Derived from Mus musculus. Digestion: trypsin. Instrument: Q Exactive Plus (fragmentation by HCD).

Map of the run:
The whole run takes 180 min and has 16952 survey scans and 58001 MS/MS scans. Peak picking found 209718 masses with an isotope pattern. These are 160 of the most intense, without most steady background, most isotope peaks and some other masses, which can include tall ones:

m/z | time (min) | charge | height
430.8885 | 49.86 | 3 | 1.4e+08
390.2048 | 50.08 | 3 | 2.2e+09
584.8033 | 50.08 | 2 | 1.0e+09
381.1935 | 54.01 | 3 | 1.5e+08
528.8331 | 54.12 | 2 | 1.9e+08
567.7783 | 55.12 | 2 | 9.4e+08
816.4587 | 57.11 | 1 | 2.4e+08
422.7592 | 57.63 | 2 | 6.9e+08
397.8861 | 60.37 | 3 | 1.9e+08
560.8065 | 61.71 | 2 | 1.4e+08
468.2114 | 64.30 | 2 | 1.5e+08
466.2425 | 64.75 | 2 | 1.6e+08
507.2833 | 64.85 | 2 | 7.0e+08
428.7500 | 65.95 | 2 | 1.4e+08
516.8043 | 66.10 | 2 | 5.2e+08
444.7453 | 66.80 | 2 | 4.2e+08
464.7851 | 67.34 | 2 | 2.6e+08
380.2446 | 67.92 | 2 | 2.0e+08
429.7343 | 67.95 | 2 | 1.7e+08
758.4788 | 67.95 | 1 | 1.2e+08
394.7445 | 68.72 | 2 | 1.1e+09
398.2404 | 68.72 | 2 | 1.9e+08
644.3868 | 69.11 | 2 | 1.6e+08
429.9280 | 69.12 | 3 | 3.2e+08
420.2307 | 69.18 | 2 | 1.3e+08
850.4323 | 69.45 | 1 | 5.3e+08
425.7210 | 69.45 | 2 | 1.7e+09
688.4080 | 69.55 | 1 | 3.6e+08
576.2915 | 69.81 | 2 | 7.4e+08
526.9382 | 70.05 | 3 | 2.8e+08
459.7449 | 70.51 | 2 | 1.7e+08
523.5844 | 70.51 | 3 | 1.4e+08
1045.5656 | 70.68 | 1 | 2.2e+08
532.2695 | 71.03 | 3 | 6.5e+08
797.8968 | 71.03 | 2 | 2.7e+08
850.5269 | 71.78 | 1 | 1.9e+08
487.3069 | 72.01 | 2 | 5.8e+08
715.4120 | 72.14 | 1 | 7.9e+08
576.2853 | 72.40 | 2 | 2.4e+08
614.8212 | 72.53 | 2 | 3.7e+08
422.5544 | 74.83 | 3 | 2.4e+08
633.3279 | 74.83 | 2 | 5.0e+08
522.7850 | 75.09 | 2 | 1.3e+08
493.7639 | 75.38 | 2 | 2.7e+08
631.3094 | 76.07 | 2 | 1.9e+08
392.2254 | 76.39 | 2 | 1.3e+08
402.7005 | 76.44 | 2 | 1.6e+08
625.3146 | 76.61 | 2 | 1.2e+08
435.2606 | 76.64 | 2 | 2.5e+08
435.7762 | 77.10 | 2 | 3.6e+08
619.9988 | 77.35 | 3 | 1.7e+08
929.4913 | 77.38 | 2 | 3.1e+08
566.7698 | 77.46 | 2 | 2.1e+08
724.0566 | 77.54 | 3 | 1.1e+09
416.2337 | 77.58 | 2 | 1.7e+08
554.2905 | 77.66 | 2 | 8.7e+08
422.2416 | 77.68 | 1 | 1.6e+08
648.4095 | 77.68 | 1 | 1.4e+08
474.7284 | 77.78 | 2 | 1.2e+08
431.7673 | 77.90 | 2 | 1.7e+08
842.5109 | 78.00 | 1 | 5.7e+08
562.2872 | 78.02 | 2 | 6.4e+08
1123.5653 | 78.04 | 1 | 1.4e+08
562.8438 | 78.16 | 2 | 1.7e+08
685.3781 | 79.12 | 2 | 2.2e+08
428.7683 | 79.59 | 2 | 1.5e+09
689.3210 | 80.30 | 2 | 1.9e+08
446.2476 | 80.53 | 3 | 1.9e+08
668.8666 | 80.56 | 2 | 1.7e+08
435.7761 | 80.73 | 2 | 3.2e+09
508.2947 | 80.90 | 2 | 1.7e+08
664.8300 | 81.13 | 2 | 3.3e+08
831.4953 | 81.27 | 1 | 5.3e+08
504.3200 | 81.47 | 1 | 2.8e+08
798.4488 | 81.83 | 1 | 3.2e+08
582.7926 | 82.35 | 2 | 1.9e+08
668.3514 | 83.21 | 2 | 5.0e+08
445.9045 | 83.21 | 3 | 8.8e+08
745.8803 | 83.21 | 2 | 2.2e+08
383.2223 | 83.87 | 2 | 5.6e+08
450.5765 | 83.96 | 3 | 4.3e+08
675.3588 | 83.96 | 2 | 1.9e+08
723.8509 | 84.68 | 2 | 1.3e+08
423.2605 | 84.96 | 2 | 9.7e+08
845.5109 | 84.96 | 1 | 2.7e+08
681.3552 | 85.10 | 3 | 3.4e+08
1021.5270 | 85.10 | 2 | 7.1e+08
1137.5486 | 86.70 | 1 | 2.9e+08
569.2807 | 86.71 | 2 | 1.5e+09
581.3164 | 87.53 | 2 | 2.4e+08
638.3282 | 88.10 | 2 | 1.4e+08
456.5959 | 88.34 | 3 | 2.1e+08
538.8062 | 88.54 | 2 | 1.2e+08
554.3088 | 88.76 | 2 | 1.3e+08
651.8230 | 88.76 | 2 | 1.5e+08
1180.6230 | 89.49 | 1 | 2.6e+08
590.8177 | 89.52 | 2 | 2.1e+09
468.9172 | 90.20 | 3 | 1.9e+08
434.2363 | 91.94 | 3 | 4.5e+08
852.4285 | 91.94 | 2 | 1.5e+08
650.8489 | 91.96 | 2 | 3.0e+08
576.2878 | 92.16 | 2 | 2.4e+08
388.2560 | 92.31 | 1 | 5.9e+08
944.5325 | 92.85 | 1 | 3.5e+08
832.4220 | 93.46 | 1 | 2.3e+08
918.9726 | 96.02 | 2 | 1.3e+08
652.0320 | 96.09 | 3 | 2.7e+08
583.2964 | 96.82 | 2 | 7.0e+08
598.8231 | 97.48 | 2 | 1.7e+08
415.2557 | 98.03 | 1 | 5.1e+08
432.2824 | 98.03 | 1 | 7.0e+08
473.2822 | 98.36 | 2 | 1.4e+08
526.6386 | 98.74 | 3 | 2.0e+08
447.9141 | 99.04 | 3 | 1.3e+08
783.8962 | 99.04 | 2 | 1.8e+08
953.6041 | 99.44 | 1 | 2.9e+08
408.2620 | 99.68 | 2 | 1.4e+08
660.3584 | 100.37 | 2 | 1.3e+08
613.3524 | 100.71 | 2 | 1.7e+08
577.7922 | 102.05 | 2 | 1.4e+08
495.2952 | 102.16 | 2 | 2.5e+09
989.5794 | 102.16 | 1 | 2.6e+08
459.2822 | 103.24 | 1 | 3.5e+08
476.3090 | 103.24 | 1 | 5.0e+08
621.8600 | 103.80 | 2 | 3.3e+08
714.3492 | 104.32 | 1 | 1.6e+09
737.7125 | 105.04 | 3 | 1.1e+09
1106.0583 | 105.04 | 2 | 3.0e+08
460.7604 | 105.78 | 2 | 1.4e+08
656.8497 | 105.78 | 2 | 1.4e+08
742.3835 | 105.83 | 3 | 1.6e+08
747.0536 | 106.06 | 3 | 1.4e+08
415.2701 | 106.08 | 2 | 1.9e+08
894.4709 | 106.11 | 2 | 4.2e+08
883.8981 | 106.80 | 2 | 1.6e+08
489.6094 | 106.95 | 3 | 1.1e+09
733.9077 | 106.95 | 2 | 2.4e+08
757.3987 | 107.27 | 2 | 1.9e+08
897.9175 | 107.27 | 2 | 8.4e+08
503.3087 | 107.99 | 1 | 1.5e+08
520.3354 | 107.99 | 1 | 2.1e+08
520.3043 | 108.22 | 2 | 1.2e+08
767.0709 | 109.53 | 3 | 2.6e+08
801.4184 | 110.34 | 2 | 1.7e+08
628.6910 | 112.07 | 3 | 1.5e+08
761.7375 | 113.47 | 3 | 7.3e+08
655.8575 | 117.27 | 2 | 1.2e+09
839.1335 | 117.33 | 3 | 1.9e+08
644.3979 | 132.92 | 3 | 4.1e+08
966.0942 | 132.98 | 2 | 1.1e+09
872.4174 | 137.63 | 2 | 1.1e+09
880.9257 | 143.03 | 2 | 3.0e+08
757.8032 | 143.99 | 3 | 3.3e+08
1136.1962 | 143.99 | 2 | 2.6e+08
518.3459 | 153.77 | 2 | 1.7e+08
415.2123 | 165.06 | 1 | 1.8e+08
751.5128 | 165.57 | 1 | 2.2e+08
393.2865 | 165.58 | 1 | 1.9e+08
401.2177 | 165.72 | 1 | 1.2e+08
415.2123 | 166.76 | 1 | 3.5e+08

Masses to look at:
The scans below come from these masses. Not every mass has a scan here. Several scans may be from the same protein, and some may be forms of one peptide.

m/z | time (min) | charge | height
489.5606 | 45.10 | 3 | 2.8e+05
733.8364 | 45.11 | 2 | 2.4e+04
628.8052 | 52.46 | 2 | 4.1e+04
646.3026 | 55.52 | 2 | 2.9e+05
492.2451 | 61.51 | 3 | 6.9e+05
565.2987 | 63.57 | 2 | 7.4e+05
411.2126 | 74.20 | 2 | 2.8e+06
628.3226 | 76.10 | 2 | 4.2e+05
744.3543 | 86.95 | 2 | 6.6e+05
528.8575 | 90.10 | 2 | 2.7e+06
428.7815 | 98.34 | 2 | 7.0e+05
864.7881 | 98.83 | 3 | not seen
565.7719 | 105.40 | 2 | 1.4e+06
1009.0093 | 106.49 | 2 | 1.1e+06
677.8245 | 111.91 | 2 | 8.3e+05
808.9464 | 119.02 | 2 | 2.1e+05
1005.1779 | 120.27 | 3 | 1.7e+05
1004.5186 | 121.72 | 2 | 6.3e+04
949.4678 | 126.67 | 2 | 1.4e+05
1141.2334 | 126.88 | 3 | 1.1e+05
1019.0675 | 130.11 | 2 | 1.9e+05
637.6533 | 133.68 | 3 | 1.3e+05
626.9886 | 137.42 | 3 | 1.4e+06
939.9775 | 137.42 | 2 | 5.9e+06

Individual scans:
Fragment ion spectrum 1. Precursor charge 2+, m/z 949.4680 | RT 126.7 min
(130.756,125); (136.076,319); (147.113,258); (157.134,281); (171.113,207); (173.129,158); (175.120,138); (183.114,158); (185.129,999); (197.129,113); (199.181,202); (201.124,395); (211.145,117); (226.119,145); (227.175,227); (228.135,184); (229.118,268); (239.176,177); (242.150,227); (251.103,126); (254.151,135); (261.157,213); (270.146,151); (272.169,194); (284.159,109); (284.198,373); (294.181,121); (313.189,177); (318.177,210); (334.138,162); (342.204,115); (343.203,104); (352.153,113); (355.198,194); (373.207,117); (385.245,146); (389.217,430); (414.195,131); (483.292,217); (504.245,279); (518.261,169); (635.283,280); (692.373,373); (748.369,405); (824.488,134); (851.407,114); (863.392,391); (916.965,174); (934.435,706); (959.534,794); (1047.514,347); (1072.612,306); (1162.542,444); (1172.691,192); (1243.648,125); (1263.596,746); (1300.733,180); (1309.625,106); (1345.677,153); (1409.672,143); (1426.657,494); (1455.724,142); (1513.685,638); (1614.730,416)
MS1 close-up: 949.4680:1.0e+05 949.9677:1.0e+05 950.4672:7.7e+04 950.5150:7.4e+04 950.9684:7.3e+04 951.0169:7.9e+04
Marked peaks:
mz,ion
147.113,y1 +K
261.157,y2 +N
318.177,y3 +G
389.217,y4 +A
504.245,y5 +D
635.283,y6 +M
748.369,y7 +L
863.392,y8 +D
934.435,y9 +A
1047.514,y10 +I
1162.542,y11 +D
1263.596,y12 +T
1426.657,y13 +Y
1513.685,y14 +S
1614.730,y15 +T
185.129,b2 +LA
284.198,b3 +V
385.245,b4 +T
851.407,b8
157.134,a2
171.113,int. AV
173.129,int. VT-CO
183.114,int. VT-H2O
201.124,int. VT
229.118,int. DI
251.103,int. SY
334.138,int. TSY-H2O
352.153,int. TSY
136.076,Y immonium
Matches:
#1 LAVTSYTDIADLMDAGNK: high, 99%
Source protein: Kinesin-like protein KIF1B (Kif1b, Q60575)

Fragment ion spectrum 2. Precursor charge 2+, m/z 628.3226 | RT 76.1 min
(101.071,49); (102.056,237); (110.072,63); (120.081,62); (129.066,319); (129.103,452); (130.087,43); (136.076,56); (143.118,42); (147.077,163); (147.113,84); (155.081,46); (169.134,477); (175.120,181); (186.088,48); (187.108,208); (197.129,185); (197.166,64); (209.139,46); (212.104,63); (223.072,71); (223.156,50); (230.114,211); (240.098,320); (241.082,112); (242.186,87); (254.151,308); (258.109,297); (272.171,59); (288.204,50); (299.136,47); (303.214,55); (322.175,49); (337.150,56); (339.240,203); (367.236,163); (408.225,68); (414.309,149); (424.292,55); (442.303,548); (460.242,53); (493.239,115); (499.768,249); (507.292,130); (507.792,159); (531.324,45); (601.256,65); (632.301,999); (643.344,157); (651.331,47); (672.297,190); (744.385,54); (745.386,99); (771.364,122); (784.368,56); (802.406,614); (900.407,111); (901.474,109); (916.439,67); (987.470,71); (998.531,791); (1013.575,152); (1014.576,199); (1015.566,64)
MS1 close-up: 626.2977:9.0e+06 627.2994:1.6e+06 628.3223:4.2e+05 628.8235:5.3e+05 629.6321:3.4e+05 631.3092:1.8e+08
Marked peaks:
mz,ion
175.120,y1 +R
632.301,y6
745.386,y7 +L
802.406,y8 +G
901.474,y9 +V
998.531,y10 +P
499.768,y10 2+
258.109,b2 +EQ
240.098,b2-H2O
241.082,b2-NH3
337.150,b3-H2O
493.239,b5-H2O
102.056,a1
230.114,a2
169.134,int. PV-CO
197.129,int. PV
254.151,int. PVG
367.236,int. PVGL
101.071,Q immonium
Matches:
#1 EQPVGLPSSGER: high, 99%
Source protein: RNA polymerase II subunit A C-terminal domain phosphatase (Ctdp1, Q7TSG2)

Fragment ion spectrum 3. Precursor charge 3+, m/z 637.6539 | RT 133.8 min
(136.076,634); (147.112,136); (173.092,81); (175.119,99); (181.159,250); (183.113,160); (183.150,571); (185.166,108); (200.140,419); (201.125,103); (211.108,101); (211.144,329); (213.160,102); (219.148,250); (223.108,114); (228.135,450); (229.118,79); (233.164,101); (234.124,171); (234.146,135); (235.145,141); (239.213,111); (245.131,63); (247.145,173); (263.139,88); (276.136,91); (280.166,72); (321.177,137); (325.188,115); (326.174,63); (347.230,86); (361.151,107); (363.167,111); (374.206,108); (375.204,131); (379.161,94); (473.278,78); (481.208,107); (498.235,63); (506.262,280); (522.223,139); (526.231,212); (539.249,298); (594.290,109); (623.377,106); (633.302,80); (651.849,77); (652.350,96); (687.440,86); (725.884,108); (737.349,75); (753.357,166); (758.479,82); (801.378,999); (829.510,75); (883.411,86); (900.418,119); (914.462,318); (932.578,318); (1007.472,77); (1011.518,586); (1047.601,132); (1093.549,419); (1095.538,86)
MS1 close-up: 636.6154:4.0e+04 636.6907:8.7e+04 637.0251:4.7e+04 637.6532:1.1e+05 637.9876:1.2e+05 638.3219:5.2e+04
Marked peaks:
mz,ion
147.112,y1 +K
234.146,y2 +S
321.177,y3 +S
539.249,y4 +W[Dioxidation]
801.378,y6 +YV
914.462,y7 +I
1011.518,y8 +P
506.262,y8 2+
379.161,b3 +YSQ
526.231,b4 +F
753.357,b6 +IN
900.418,b7 +F
522.223,y4-NH3
361.151,b3-H2O
883.411,b7-NH3
1093.549,b9-NH3
223.108,a2
498.235,a4
183.150,int. PI-CO
200.140,int. IN-CO
211.144,int. PI
228.135,int. IN
235.145,int. YV-CO
245.131,int. FP
263.139,int. YV
276.136,int. QF
363.167,int. SQF
374.206,int. PIY
375.204,int. FIN
473.278,int. PIYV
481.208,int. YVW[Dioxidation]
594.290,int. IYVW[Dioxidation]
136.076,Y immonium
Matches:
#1 YSQFINFPIYVW[Dioxidation]SSK: fairly high, 90%
Source protein: Endoplasmin (Hsp90b1, P08113)

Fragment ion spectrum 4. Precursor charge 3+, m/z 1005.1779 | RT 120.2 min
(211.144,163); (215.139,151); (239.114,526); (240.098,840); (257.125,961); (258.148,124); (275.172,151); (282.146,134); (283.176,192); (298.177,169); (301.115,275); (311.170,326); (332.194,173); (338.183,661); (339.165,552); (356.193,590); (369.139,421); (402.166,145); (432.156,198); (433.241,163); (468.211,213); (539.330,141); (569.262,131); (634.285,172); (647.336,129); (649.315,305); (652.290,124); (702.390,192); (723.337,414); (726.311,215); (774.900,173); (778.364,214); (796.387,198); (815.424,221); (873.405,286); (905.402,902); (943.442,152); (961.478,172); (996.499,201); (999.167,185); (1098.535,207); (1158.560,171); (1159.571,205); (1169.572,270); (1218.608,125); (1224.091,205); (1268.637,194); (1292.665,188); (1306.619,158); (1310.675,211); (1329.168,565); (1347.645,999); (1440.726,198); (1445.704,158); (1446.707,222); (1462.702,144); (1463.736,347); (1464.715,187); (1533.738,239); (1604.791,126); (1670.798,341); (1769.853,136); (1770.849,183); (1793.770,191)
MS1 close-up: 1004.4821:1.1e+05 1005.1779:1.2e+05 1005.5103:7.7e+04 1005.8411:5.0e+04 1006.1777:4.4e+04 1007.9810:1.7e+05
Marked peaks:
mz,ion
778.364,y7
1347.645,y12
1446.707,y13 +V
1533.738,y14 +S
1670.798,y15 +H
1769.853,y16 +V
1224.091,y23 2+
1329.168,y25 2+ +PL
257.125,b2 +QQ
356.193,b3 +V
258.148,y2-H2O
239.114,b2-H2O
240.098,b2-NH3
338.183,b3-H2O
339.165,b3-NH3
774.900,b15-H2O 2+
999.167,precursor-NH3 3+
211.144,int. PL
298.177,int. PLS
1770.849,y16 M+1
Matches:
#1 QQVPLSTATVSMVHSVPELMVSSEQAEK at M+1: fairly high, 90%
Source protein: RNA polymerase II subunit A C-terminal domain phosphatase (Ctdp1, Q7TSG2)

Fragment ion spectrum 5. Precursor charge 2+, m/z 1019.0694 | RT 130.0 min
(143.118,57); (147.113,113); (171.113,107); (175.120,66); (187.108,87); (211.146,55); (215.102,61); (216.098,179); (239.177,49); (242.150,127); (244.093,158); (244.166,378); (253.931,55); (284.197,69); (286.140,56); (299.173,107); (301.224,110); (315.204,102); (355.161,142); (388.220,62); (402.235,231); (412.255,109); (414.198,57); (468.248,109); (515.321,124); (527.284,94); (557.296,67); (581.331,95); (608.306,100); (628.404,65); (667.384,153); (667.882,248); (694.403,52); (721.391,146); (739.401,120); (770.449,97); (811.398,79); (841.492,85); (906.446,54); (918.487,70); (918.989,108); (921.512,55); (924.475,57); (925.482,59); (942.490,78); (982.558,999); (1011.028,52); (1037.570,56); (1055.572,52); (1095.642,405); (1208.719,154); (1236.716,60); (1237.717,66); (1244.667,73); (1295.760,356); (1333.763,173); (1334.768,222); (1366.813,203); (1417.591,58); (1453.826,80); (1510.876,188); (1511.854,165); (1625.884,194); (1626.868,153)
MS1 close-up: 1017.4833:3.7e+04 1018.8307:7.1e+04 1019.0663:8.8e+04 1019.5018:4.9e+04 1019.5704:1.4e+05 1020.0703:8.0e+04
Marked peaks:
mz,ion
147.113,y1 +K
244.166,y2 +P
315.204,y3 +A
402.235,y4 +S
515.321,y5 +L
628.404,y6 +L
982.558,y9 +PEQ
1095.642,y10 +L
1208.719,y11 +L
1295.760,y12 +S
1453.826,y14 +SA
1625.884,y16 +DG
171.113,b2 +LG
284.197,b3 +L
412.255,b4 +Q
527.284,b5 +D
942.490,b10
1055.572,b11 +L
811.398,b9-H2O
924.475,b10-H2O
1037.570,b11-H2O
143.118,a2
211.146,int. LP
216.098,int. GSA
242.150,int. LQ
244.093,int. QD
299.173,int. GLQ
355.161,int. PEQ
414.198,int. GLQD
468.248,int. LPEQ
581.331,int. PEQLL
925.482,b10-H2O M+1
Matches:
#1 LGLQDGSASLLPEQLLSAPK: high, 99%
Source protein: RAB6-interacting golgin (Gorab, Q8BRM2)

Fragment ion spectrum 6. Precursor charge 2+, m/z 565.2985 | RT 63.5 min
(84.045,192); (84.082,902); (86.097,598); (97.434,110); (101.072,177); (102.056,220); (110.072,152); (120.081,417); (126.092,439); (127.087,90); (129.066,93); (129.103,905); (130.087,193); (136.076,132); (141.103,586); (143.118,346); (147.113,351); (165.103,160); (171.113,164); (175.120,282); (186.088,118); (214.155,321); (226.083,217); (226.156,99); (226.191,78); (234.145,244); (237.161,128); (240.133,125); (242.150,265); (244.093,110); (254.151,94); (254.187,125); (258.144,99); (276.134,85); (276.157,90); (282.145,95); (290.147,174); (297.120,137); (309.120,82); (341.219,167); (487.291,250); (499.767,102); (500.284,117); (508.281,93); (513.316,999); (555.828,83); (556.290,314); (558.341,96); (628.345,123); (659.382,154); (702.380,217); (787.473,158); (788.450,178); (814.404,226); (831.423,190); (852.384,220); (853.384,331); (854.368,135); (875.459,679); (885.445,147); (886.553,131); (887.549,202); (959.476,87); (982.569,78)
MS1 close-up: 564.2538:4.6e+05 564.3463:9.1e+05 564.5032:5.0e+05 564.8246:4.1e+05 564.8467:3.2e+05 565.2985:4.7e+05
Marked peaks:
mz,ion
147.113,y1 +K
234.145,y2 +S
487.291,y5 +GPV
702.380,y7 +SQ
831.423,y8 +E
186.088,b2 +QG
129.103,y1-H2O
130.087,y1-NH3
814.404,y8-NH3
282.145,b3-NH3
101.072,a1
556.290,precursor-H2O 2+
254.151,int. GPV
84.045,E-H2O immonium
84.082,K-NH3 immonium
86.097,L/I immonium
102.056,E immonium
Matches:
#1 QGLESQGPVSK: high, 99%
Source protein: Transmembrane protein 161B (Tmem161b, Q8C2L6)

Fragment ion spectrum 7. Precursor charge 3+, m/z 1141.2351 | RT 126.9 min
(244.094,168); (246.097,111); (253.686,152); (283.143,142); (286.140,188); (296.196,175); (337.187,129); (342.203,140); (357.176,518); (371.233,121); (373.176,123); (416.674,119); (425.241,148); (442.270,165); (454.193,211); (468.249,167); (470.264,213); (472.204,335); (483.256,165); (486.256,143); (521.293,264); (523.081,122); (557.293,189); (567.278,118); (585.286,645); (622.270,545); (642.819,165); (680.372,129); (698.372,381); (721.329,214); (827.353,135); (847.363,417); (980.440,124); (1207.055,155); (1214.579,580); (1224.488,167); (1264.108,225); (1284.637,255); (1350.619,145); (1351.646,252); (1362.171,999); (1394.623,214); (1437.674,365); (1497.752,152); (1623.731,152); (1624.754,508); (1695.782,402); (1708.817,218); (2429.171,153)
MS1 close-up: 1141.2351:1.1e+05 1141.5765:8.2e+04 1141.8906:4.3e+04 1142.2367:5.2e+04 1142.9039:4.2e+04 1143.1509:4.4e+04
Marked peaks:
mz,ion
521.293,y5
1214.579,y23 2+
1264.108,y24 2+ +V
1362.171,y26 2+ +PV
244.094,b3 +DAG
357.176,b4 +L
472.204,b5 +D
585.286,b6 +L
698.372,b7 +L
454.193,b5-H2O
567.278,b6-H2O
680.372,b7-H2O
557.293,a6
283.143,int. PAN
286.140,int. GLD
296.196,int. PVV
342.203,int. LDL
Matches:
#1 DAGLDLLPVVPPANGVEGVRVDQDDDQDSSSLK at M+1: fairly high, 90%
Source protein: RING finger protein 214 (Rnf214, Q8BFU3)

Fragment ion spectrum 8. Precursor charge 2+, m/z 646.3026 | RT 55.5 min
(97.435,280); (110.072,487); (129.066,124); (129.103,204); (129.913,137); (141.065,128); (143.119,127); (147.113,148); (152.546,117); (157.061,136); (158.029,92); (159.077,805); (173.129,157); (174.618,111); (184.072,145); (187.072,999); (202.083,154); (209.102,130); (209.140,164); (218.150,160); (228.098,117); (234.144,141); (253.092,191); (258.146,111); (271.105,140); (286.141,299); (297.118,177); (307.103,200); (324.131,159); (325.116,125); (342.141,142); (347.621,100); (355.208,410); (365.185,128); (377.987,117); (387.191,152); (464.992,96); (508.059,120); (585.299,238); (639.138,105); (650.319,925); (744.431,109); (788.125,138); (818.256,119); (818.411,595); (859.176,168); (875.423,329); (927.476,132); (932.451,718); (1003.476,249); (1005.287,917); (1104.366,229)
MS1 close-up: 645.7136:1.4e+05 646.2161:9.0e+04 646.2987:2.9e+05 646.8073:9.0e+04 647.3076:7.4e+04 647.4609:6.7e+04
Marked peaks:
mz,ion
147.113,y1 +K
234.144,y2 +S
365.185,y3 +M
650.319,y6 +PST
818.411,y8 +PA
875.423,y9 +G
932.451,y10 +G
1003.476,y11 +A
202.083,b3 +GGS
129.103,y1-H2O
184.072,b3-H2O
271.105,b4-H2O
342.141,b5-H2O
286.141,int. PST
Matches:
#1 GGSSAGGPAPSTMSK: high, 99%
Source protein: Ribose-5-phosphate isomerase (Rpia, P47968)

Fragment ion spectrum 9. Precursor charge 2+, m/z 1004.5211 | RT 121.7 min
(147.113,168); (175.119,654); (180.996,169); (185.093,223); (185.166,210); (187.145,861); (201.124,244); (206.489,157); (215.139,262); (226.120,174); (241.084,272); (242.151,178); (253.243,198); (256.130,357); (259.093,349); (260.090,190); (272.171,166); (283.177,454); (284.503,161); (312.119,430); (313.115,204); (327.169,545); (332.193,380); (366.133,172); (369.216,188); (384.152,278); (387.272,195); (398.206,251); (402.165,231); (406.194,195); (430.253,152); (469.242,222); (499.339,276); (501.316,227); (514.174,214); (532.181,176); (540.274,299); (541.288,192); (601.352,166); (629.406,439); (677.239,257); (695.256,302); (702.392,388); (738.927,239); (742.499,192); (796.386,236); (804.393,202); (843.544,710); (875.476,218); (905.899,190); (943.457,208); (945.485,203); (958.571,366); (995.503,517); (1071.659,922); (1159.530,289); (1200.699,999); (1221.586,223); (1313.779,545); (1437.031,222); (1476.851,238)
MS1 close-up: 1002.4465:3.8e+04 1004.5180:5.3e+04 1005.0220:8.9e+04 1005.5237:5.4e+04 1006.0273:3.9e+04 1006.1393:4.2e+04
Marked peaks:
mz,ion
175.119,y1 +R
387.272,y3 +LV
501.316,y4 +N
629.406,y5 +K
742.499,y6 +I
843.544,y7 +T
958.571,y8 +D
1071.659,y9 +L
1200.699,y10 +E
1313.779,y11 +L
1476.851,y12 +Y
738.927,y12 2+
875.476,y15 2+ +ASD
259.093,b2 +EE
695.256,b6
241.084,b2-H2O
312.119,b3-H2O
514.174,b5-H2O
677.239,b6-H2O
995.503,precursor-H2O 2+
187.145,int. TI-CO
215.139,int. TI
366.133,int. SDY
Matches:
#1 EEASDYLELDTIKNLVR: high, 99%
Source protein: Endoplasmin (Hsp90b1, P08113)

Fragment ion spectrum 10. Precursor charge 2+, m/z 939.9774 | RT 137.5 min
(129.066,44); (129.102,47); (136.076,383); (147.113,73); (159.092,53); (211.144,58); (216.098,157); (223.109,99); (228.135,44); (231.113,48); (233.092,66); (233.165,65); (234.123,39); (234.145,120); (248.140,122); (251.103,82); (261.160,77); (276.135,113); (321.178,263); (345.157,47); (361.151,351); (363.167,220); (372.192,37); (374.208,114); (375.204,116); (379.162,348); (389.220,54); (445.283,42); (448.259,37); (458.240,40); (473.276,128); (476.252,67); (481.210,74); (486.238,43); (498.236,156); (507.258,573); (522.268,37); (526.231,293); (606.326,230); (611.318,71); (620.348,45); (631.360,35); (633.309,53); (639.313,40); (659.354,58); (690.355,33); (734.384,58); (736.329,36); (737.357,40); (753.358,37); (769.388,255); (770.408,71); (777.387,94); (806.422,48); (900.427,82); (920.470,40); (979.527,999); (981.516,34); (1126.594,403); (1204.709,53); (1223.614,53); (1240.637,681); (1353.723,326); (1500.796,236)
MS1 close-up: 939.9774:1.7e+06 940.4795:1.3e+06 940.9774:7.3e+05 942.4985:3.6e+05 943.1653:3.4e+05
Against scan 3, the neutral mass is about 32.00 Da lighter. The peaks in common include scan 3's b3, b4, b6, b7, y1, y2 and y3. Moved by the same mass: that scan's y4 to 507.258, y6 to 769.388, y8 to 979.527.
Marked peaks:
mz,ion
147.113,y1 +K
234.145,y2 +S
321.178,y3 +S
507.258,y4 +W
606.326,y5 +V
769.388,y6 +Y
979.527,y8 +PI
1126.594,y9 +F
1240.637,y10 +N
1353.723,y11 +I
1500.796,y12 +F
251.103,b2 +YS
379.162,b3 +Q
526.231,b4 +F
639.313,b5 +I
753.358,b6 +N
900.427,b7 +F
129.102,y1-H2O
1223.614,y10-NH3
806.422,y13-NH3 2+
233.092,b2-H2O
361.151,b3-H2O
736.329,b6-NH3
223.109,a2
498.236,a4
611.318,a5
211.144,int. PI
216.098,int. SQ
228.135,int. IN
233.165,int. FI-CO
248.140,int. QF-CO
261.160,int. FI
276.135,int. QF
345.157,int. SQF-H2O
363.167,int. SQF
374.208,int. PIY
375.204,int. FIN
389.220,int. QFI
473.276,int. PIYV
476.252,int. SQFI
522.268,int. FINF
659.354,int. PIYVW
136.076,Y immonium
159.092,W immonium
Matches:
#1 YSQFINFPIYVWSSK: high, 99%
Source protein: Endoplasmin (Hsp90b1, P08113)

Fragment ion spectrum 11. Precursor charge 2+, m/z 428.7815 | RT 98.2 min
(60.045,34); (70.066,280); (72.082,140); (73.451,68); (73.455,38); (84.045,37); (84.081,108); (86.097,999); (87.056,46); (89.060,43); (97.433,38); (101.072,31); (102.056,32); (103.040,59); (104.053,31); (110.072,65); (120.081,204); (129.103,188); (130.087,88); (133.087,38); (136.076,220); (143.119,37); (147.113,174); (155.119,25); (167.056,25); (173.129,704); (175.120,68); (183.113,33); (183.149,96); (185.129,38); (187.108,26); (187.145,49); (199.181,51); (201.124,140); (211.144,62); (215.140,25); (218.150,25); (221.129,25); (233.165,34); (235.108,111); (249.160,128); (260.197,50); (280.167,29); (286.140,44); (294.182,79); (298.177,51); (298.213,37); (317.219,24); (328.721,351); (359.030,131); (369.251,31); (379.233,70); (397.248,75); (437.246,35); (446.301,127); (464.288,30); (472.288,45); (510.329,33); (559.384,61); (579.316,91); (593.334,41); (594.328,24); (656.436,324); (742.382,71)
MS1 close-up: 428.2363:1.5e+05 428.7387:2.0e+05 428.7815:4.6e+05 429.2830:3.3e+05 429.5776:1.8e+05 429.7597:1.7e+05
Marked peaks:
mz,ion
147.113,y1 +K
260.197,y2 +L
446.301,y4 +SV
559.384,y5 +L
656.436,y6 +P
328.721,y6 2+
201.124,b2 +SL
298.177,b3 +P
129.103,y1-H2O
130.087,y1-NH3
215.140,y4-NH3 2+
183.113,b2-H2O
280.167,b3-H2O
60.045,a1
173.129,a2
183.149,int. LP-CO
187.108,int. SV
211.144,int. LP
397.248,int. PLSV
510.329,int. PLSVL
70.066,P immonium
72.082,V immonium
84.081,K-NH3 immonium
86.097,L/I immonium
Matches:
#1 SLPLSVLK: high, 99%
Source protein: Nucleolar MIF4G domain-containing protein 1 (Nom1, Q3UFM5)

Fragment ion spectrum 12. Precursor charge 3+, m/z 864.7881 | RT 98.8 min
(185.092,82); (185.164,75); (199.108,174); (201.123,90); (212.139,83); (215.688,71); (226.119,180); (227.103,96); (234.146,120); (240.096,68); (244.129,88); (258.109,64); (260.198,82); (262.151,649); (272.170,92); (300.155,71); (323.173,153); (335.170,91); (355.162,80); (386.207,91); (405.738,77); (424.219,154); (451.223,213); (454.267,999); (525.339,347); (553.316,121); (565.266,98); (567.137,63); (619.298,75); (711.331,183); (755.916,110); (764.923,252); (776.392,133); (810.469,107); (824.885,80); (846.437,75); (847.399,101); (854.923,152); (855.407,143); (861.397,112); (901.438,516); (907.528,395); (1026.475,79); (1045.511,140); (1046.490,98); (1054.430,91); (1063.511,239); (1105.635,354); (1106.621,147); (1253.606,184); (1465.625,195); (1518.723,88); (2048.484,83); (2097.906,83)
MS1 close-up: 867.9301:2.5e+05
Marked peaks:
mz,ion
525.339,y5
810.469,y8 +PST
405.738,y8 2+
907.528,y9 +P
454.267,y9 2+
1105.635,y11 +PT
553.316,y11 2+
764.923,y15 2+
300.155,b3 +LGE
711.331,b7
1063.511,b11
201.123,y2-NH3
755.916,y15-H2O 2+
565.266,b6-NH3
847.399,b9-H2O
1045.511,b11-H2O
1046.490,b11-NH3
185.092,int. PS
199.108,int. PT
226.119,int. PQ
227.103,int. PE
240.096,int. EQ-H2O
258.109,int. EQ
323.173,int. PPQ
424.219,int. TPPQ
Matches:
#1 LGEQGPEPGPTPPQTPTPPSTPPLAK at M+1: fairly high, 90%
Source protein: Rho GTPase-activating protein 17 (Arhgap17, Q3UIA2)

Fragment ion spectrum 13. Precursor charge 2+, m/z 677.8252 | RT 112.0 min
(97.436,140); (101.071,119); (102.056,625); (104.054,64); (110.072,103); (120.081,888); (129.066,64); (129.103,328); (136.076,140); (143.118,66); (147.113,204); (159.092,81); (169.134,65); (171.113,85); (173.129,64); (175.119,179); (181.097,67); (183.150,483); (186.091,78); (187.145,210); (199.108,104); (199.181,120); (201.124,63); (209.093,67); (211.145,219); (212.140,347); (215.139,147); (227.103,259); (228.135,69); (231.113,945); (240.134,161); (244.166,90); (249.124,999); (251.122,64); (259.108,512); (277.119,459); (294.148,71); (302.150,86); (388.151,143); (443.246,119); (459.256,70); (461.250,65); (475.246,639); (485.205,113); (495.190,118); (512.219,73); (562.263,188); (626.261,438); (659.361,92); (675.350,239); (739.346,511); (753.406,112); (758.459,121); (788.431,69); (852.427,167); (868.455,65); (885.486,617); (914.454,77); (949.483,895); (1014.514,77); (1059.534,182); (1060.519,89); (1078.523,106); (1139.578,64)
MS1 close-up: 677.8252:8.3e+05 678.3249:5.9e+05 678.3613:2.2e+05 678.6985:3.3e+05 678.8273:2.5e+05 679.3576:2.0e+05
Marked peaks:
mz,ion
147.113,y1 +K
294.148,y2 +M[Oxidation]
512.219,y3 +W[Dioxidation]
626.261,y4 +N
739.346,y5 +L
852.427,y6 +L
949.483,y7 +P
475.246,y7 2+
1078.523,y8 +E
277.119,b2 +EF
129.103,y1-H2O
495.190,y3-NH3
562.263,y4-CH4SO
675.350,y5-CH4SO
788.431,y6-CH4SO
885.486,y7-CH4SO
443.246,y7-CH4SO 2+
1060.519,y8-H2O
259.108,b2-H2O
388.151,b3-H2O
485.205,b4-H2O
102.056,a1
249.124,a2
183.150,int. PL-CO
199.108,int. EP-CO
209.093,int. EP-H2O
211.145,int. PL
227.103,int. EP
228.135,int. LN
104.054,M immonium
120.081,F immonium
159.092,W immonium
Matches:
#1 EFEPLLNW[Dioxidation]M[Oxidation]K: fairly high, 90%
Source protein: Endoplasmin (Hsp90b1, P08113)

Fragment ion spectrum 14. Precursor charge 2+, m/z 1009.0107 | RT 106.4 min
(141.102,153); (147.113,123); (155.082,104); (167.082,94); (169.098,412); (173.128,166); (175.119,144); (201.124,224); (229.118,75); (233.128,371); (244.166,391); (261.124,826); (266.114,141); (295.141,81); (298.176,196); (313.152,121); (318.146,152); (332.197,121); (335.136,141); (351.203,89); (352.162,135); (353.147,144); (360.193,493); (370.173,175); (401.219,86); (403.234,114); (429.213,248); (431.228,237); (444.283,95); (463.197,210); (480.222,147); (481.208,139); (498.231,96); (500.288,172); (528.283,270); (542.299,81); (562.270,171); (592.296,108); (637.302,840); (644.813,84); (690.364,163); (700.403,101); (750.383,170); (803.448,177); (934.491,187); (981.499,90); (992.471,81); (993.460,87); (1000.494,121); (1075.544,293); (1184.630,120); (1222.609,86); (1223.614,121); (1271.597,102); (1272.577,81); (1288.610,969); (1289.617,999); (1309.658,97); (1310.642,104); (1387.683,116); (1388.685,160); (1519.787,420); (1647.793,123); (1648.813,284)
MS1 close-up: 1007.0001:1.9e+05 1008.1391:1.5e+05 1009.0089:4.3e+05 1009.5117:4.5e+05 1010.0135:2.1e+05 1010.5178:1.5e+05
Marked peaks:
mz,ion
147.113,y1 +K
244.166,y2 +P
444.283,y4 +SL
1075.544,y9
1222.609,y10 +F
1309.658,y11 +S
1519.787,y13 +PL
370.173,b4
498.231,b5 +Q
266.114,b3-NH3
352.162,b4-H2O
353.147,b4-NH3
480.222,b5-H2O
481.208,b5-NH3
690.364,b7-H2O
1000.494,precursor-NH3 2+
295.141,int. PSQ-H2O
298.176,int. PLS
313.152,int. PSQ
542.299,int. PLSFP
1223.614,y10 M+1
Matches:
#1 QGPSQPLSFPENYQSLPK: fairly high, 90%
Source protein: Pleckstrin homology domain-containing family A member 7 (Plekha7, Q3UIL6)

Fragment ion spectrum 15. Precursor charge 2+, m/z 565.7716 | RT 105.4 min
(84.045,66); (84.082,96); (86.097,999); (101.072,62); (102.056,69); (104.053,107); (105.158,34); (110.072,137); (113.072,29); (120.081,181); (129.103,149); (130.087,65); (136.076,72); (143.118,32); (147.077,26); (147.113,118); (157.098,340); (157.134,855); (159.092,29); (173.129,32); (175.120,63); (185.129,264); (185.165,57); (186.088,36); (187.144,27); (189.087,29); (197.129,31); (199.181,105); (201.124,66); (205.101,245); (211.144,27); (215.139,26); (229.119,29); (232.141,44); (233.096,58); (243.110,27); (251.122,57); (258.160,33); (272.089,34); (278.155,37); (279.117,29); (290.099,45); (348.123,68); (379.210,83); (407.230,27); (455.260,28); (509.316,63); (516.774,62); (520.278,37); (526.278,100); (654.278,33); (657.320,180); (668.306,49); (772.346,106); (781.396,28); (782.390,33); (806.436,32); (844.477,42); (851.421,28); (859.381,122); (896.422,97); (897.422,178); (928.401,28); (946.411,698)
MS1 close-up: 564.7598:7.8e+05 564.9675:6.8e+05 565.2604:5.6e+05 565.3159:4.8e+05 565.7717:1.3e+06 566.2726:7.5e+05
Marked peaks:
mz,ion
175.120,y1 +R
232.141,y2 +G
379.210,y3 +F
526.278,y4 +F
657.320,y5 +M
772.346,y6 +D
859.381,y7 +S
946.411,y8 +S
185.129,b2 +AI
928.401,y8-H2O
157.134,a2
173.129,int. IS-CO
201.124,int. IS
251.122,int. MF-CO
272.089,int. SSD-H2O
279.117,int. MF
290.099,int. SSD
86.097,L/I immonium
104.053,M immonium
120.081,F immonium
Matches:
#1 AISSDMFFGR: high, 99%
Source protein: ADP-ribosylation factor GTPase-activating protein 2 (Arfgap2, Q99K28)

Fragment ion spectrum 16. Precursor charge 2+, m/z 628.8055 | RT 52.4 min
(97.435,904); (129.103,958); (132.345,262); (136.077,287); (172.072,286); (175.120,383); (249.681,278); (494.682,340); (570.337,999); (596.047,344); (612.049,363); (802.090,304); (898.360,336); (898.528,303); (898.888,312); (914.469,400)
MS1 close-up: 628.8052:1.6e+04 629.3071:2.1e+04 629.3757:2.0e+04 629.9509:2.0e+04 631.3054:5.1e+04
Marked peaks:
mz,ion
175.120,y1 +R
570.337,y5
914.469,y9
172.072,b2 +GN
Matches:
#1 GNNGGATDPAVQR: fairly high, 90%
Source protein: Sterol regulatory element-binding protein 2 (Srebf2, Q3U1N2)

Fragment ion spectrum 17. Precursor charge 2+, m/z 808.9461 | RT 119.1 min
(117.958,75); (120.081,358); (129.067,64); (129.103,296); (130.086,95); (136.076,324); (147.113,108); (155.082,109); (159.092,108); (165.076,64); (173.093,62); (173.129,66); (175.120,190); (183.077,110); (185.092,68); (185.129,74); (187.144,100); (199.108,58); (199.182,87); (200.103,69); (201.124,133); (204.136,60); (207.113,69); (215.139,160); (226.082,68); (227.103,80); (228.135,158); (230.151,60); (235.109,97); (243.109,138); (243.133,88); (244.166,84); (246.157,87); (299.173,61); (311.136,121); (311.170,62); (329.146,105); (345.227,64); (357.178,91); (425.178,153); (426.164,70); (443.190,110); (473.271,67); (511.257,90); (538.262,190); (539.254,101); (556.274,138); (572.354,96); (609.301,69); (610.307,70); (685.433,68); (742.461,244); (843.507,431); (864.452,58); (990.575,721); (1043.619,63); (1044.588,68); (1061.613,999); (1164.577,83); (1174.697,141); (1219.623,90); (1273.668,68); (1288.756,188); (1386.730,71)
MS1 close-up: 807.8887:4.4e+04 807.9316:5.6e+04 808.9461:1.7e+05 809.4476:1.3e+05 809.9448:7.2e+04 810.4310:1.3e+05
Marked peaks:
mz,ion
175.120,y1 +R
246.157,y2 +A
345.227,y3 +V
572.354,y5 +NL
685.433,y6 +L
742.461,y7 +G
843.507,y8 +T
990.575,y9 +F
1061.613,y10 +A
1174.697,y11 +L
329.146,b3 +EAQ
443.190,b4 +N
556.274,b5 +L
1044.588,y10-NH3
183.077,b2-H2O
311.136,b3-H2O
425.178,b4-H2O
426.164,b4-NH3
538.262,b5-H2O
609.301,b6-H2O
173.093,a2
185.129,int. LA
200.103,int. AQ
228.135,int. NL
243.109,int. QN
299.173,int. NLA
120.081,F immonium
Matches:
#1 EAQNLAFTGLNLVAR: high, 99%
Source protein: ATR-interacting protein (Atrip, Q8BMG1)

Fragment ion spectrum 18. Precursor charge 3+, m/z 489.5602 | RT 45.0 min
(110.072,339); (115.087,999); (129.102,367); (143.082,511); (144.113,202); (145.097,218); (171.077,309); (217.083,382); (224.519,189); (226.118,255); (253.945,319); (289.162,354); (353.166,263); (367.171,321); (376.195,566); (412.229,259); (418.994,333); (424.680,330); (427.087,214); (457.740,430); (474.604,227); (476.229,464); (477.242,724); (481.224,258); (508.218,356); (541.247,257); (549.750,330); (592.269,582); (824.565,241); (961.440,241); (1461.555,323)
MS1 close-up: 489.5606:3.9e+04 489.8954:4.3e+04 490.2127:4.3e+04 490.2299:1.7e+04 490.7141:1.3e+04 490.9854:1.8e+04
Marked peaks:
mz,ion
289.162,y3 +GGR
376.195,y4 +S
477.242,y5 +T
592.269,y6 +D
961.440,y10
481.224,y10 2+
549.750,y11 2+ +H
143.082,b2 +AA
115.087,a2
217.083,int. DT
226.118,int. PQ
508.218,int. PEHSG
110.072,H immonium
Matches:
#1 AAPEHSGPQDTSGGR: high, 99%
Source protein: RNA polymerase II subunit A C-terminal domain phosphatase (Ctdp1, Q7TSG2)

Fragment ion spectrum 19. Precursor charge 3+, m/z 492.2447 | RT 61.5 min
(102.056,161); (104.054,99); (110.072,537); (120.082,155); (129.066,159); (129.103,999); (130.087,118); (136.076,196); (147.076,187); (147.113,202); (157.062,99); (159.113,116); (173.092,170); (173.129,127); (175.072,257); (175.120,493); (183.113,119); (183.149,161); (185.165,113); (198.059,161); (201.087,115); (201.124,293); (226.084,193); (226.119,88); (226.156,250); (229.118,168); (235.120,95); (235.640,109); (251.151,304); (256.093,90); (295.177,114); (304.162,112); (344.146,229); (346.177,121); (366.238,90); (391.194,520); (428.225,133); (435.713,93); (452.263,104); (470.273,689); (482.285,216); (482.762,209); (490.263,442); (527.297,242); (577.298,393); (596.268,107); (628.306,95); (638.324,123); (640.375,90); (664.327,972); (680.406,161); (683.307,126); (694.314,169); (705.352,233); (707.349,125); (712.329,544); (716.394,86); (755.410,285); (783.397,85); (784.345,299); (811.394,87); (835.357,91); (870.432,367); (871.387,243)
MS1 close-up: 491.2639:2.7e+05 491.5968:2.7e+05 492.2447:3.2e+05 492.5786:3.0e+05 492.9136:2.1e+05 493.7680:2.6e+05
Marked peaks:
mz,ion
175.120,y1 +R
304.162,y2 +E
391.194,y3 +S
490.263,y4 +V
577.298,y5 +S
664.327,y6 +S
251.151,b2 +IH
712.329,b7
811.394,b8 +V
694.314,b7-H2O
783.397,a8
102.056,E immonium
110.072,H immonium
Matches:
#1 IHTTSDGVSSVSER: high, 99%
Source protein: Neurobeachin (Nbea, Q9EPN1)

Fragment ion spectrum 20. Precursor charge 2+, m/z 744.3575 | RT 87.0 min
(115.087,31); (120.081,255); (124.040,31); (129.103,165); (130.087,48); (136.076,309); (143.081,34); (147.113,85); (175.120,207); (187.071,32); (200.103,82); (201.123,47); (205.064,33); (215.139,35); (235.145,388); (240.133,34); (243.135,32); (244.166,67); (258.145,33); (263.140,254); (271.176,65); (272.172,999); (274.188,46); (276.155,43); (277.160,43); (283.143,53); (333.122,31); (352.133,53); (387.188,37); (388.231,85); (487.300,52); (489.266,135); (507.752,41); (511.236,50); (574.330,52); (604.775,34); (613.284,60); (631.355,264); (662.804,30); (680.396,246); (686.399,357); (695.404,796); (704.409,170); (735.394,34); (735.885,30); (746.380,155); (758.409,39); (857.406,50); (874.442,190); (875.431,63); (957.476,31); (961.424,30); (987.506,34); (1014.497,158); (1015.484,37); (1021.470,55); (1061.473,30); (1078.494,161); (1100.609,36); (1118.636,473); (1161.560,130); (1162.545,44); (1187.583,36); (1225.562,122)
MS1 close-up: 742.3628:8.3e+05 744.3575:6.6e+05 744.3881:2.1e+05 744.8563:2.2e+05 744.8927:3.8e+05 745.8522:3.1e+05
Marked peaks:
mz,ion
175.120,y1 +R
274.188,y2 +V
388.231,y3 +N
487.300,y4 +V
574.330,y5 +S
631.355,y6 +G
746.380,y7 +D
874.442,y8 +Q
1021.470,y9 +M[Oxidation]
511.236,y9 2+
1078.494,y10 +G
1225.562,y11 +F
613.284,y11 2+
263.140,b2 +VY
857.406,y8-NH3
957.476,y9-CH4SO
1014.497,y10-CH4SO
1061.473,y10-NH3
1161.560,y11-CH4SO
604.775,y11-NH3 2+
235.145,a2
333.122,int. GM[Oxidation]Q
352.133,int. FGM[Oxidation]
120.081,F immonium
136.076,Y immonium
Matches:
#1 VYFGM[Oxidation]QDGSVNVR: high, 99%
Source protein: Ribose-5-phosphate isomerase (Rpia, P47968)

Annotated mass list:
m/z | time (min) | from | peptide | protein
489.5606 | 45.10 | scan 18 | AAPEHSGPQDTSGGR | Ctdp1
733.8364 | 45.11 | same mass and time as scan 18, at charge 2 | AAPEHSGPQDTSGGR | Ctdp1
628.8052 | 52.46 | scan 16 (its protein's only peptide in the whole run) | GNNGGATDPAVQR | Srebf2 (rests on one peptide)
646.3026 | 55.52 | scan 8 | GGSSAGGPAPSTMSK | Rpia
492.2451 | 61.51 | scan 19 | IHTTSDGVSSVSER | Nbea
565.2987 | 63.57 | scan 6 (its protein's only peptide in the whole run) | QGLESQGPVSK | Tmem161b (rests on one peptide)
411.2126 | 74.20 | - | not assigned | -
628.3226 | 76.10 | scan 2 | EQPVGLPSSGER | Ctdp1
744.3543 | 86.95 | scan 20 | VYFGM[Oxidation]QDGSVNVR | Rpia
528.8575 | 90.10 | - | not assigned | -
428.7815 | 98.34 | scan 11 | SLPLSVLK | Nom1
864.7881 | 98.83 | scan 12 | LGEQGPEPGPTPPQTPTPPSTPPLAK at M+1 | Arhgap17
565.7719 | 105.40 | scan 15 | AISSDMFFGR | Arfgap2
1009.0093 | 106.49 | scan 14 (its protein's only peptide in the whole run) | QGPSQPLSFPENYQSLPK | Plekha7 (rests on one peptide)
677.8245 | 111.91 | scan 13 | EFEPLLNW[Dioxidation]M[Oxidation]K | Hsp90b1
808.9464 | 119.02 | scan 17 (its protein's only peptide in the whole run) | EAQNLAFTGLNLVAR | Atrip (rests on one peptide)
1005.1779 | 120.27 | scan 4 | QQVPLSTATVSMVHSVPELMVSSEQAEK at M+1 | Ctdp1
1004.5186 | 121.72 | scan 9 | EEASDYLELDTIKNLVR | Hsp90b1
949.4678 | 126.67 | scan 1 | LAVTSYTDIADLMDAGNK | Kif1b
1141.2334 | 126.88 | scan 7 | DAGLDLLPVVPPANGVEGVRVDQDDDQDSSSLK at M+1 | Rnf214
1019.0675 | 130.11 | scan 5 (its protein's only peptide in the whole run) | LGLQDGSASLLPEQLLSAPK | Gorab (rests on one peptide)
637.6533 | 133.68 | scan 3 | YSQFINFPIYVW[Dioxidation]SSK | Hsp90b1
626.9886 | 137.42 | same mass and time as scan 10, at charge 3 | YSQFINFPIYVWSSK | Hsp90b1
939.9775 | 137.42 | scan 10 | YSQFINFPIYVWSSK | Hsp90b1

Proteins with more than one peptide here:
- Scans 2, 4 and 18: 3 peptides of RNA polymerase II subunit A C-terminal domain phosphatase (Ctdp1, Q7TSG2). These scans cover residues 141-168, 484-498 and 894-905 of its 960 residues.
- Scans 3, 9, 10 and 13: 3 peptides of Endoplasmin (Hsp90b1, P08113). These scans cover residues 253-269, 271-285 and 614-623 of its 802 residues.
- Scans 8 and 20: 2 peptides of Ribose-5-phosphate isomerase (Rpia, P47968). These scans cover residues 56-70 and 287-299 of its 303 residues.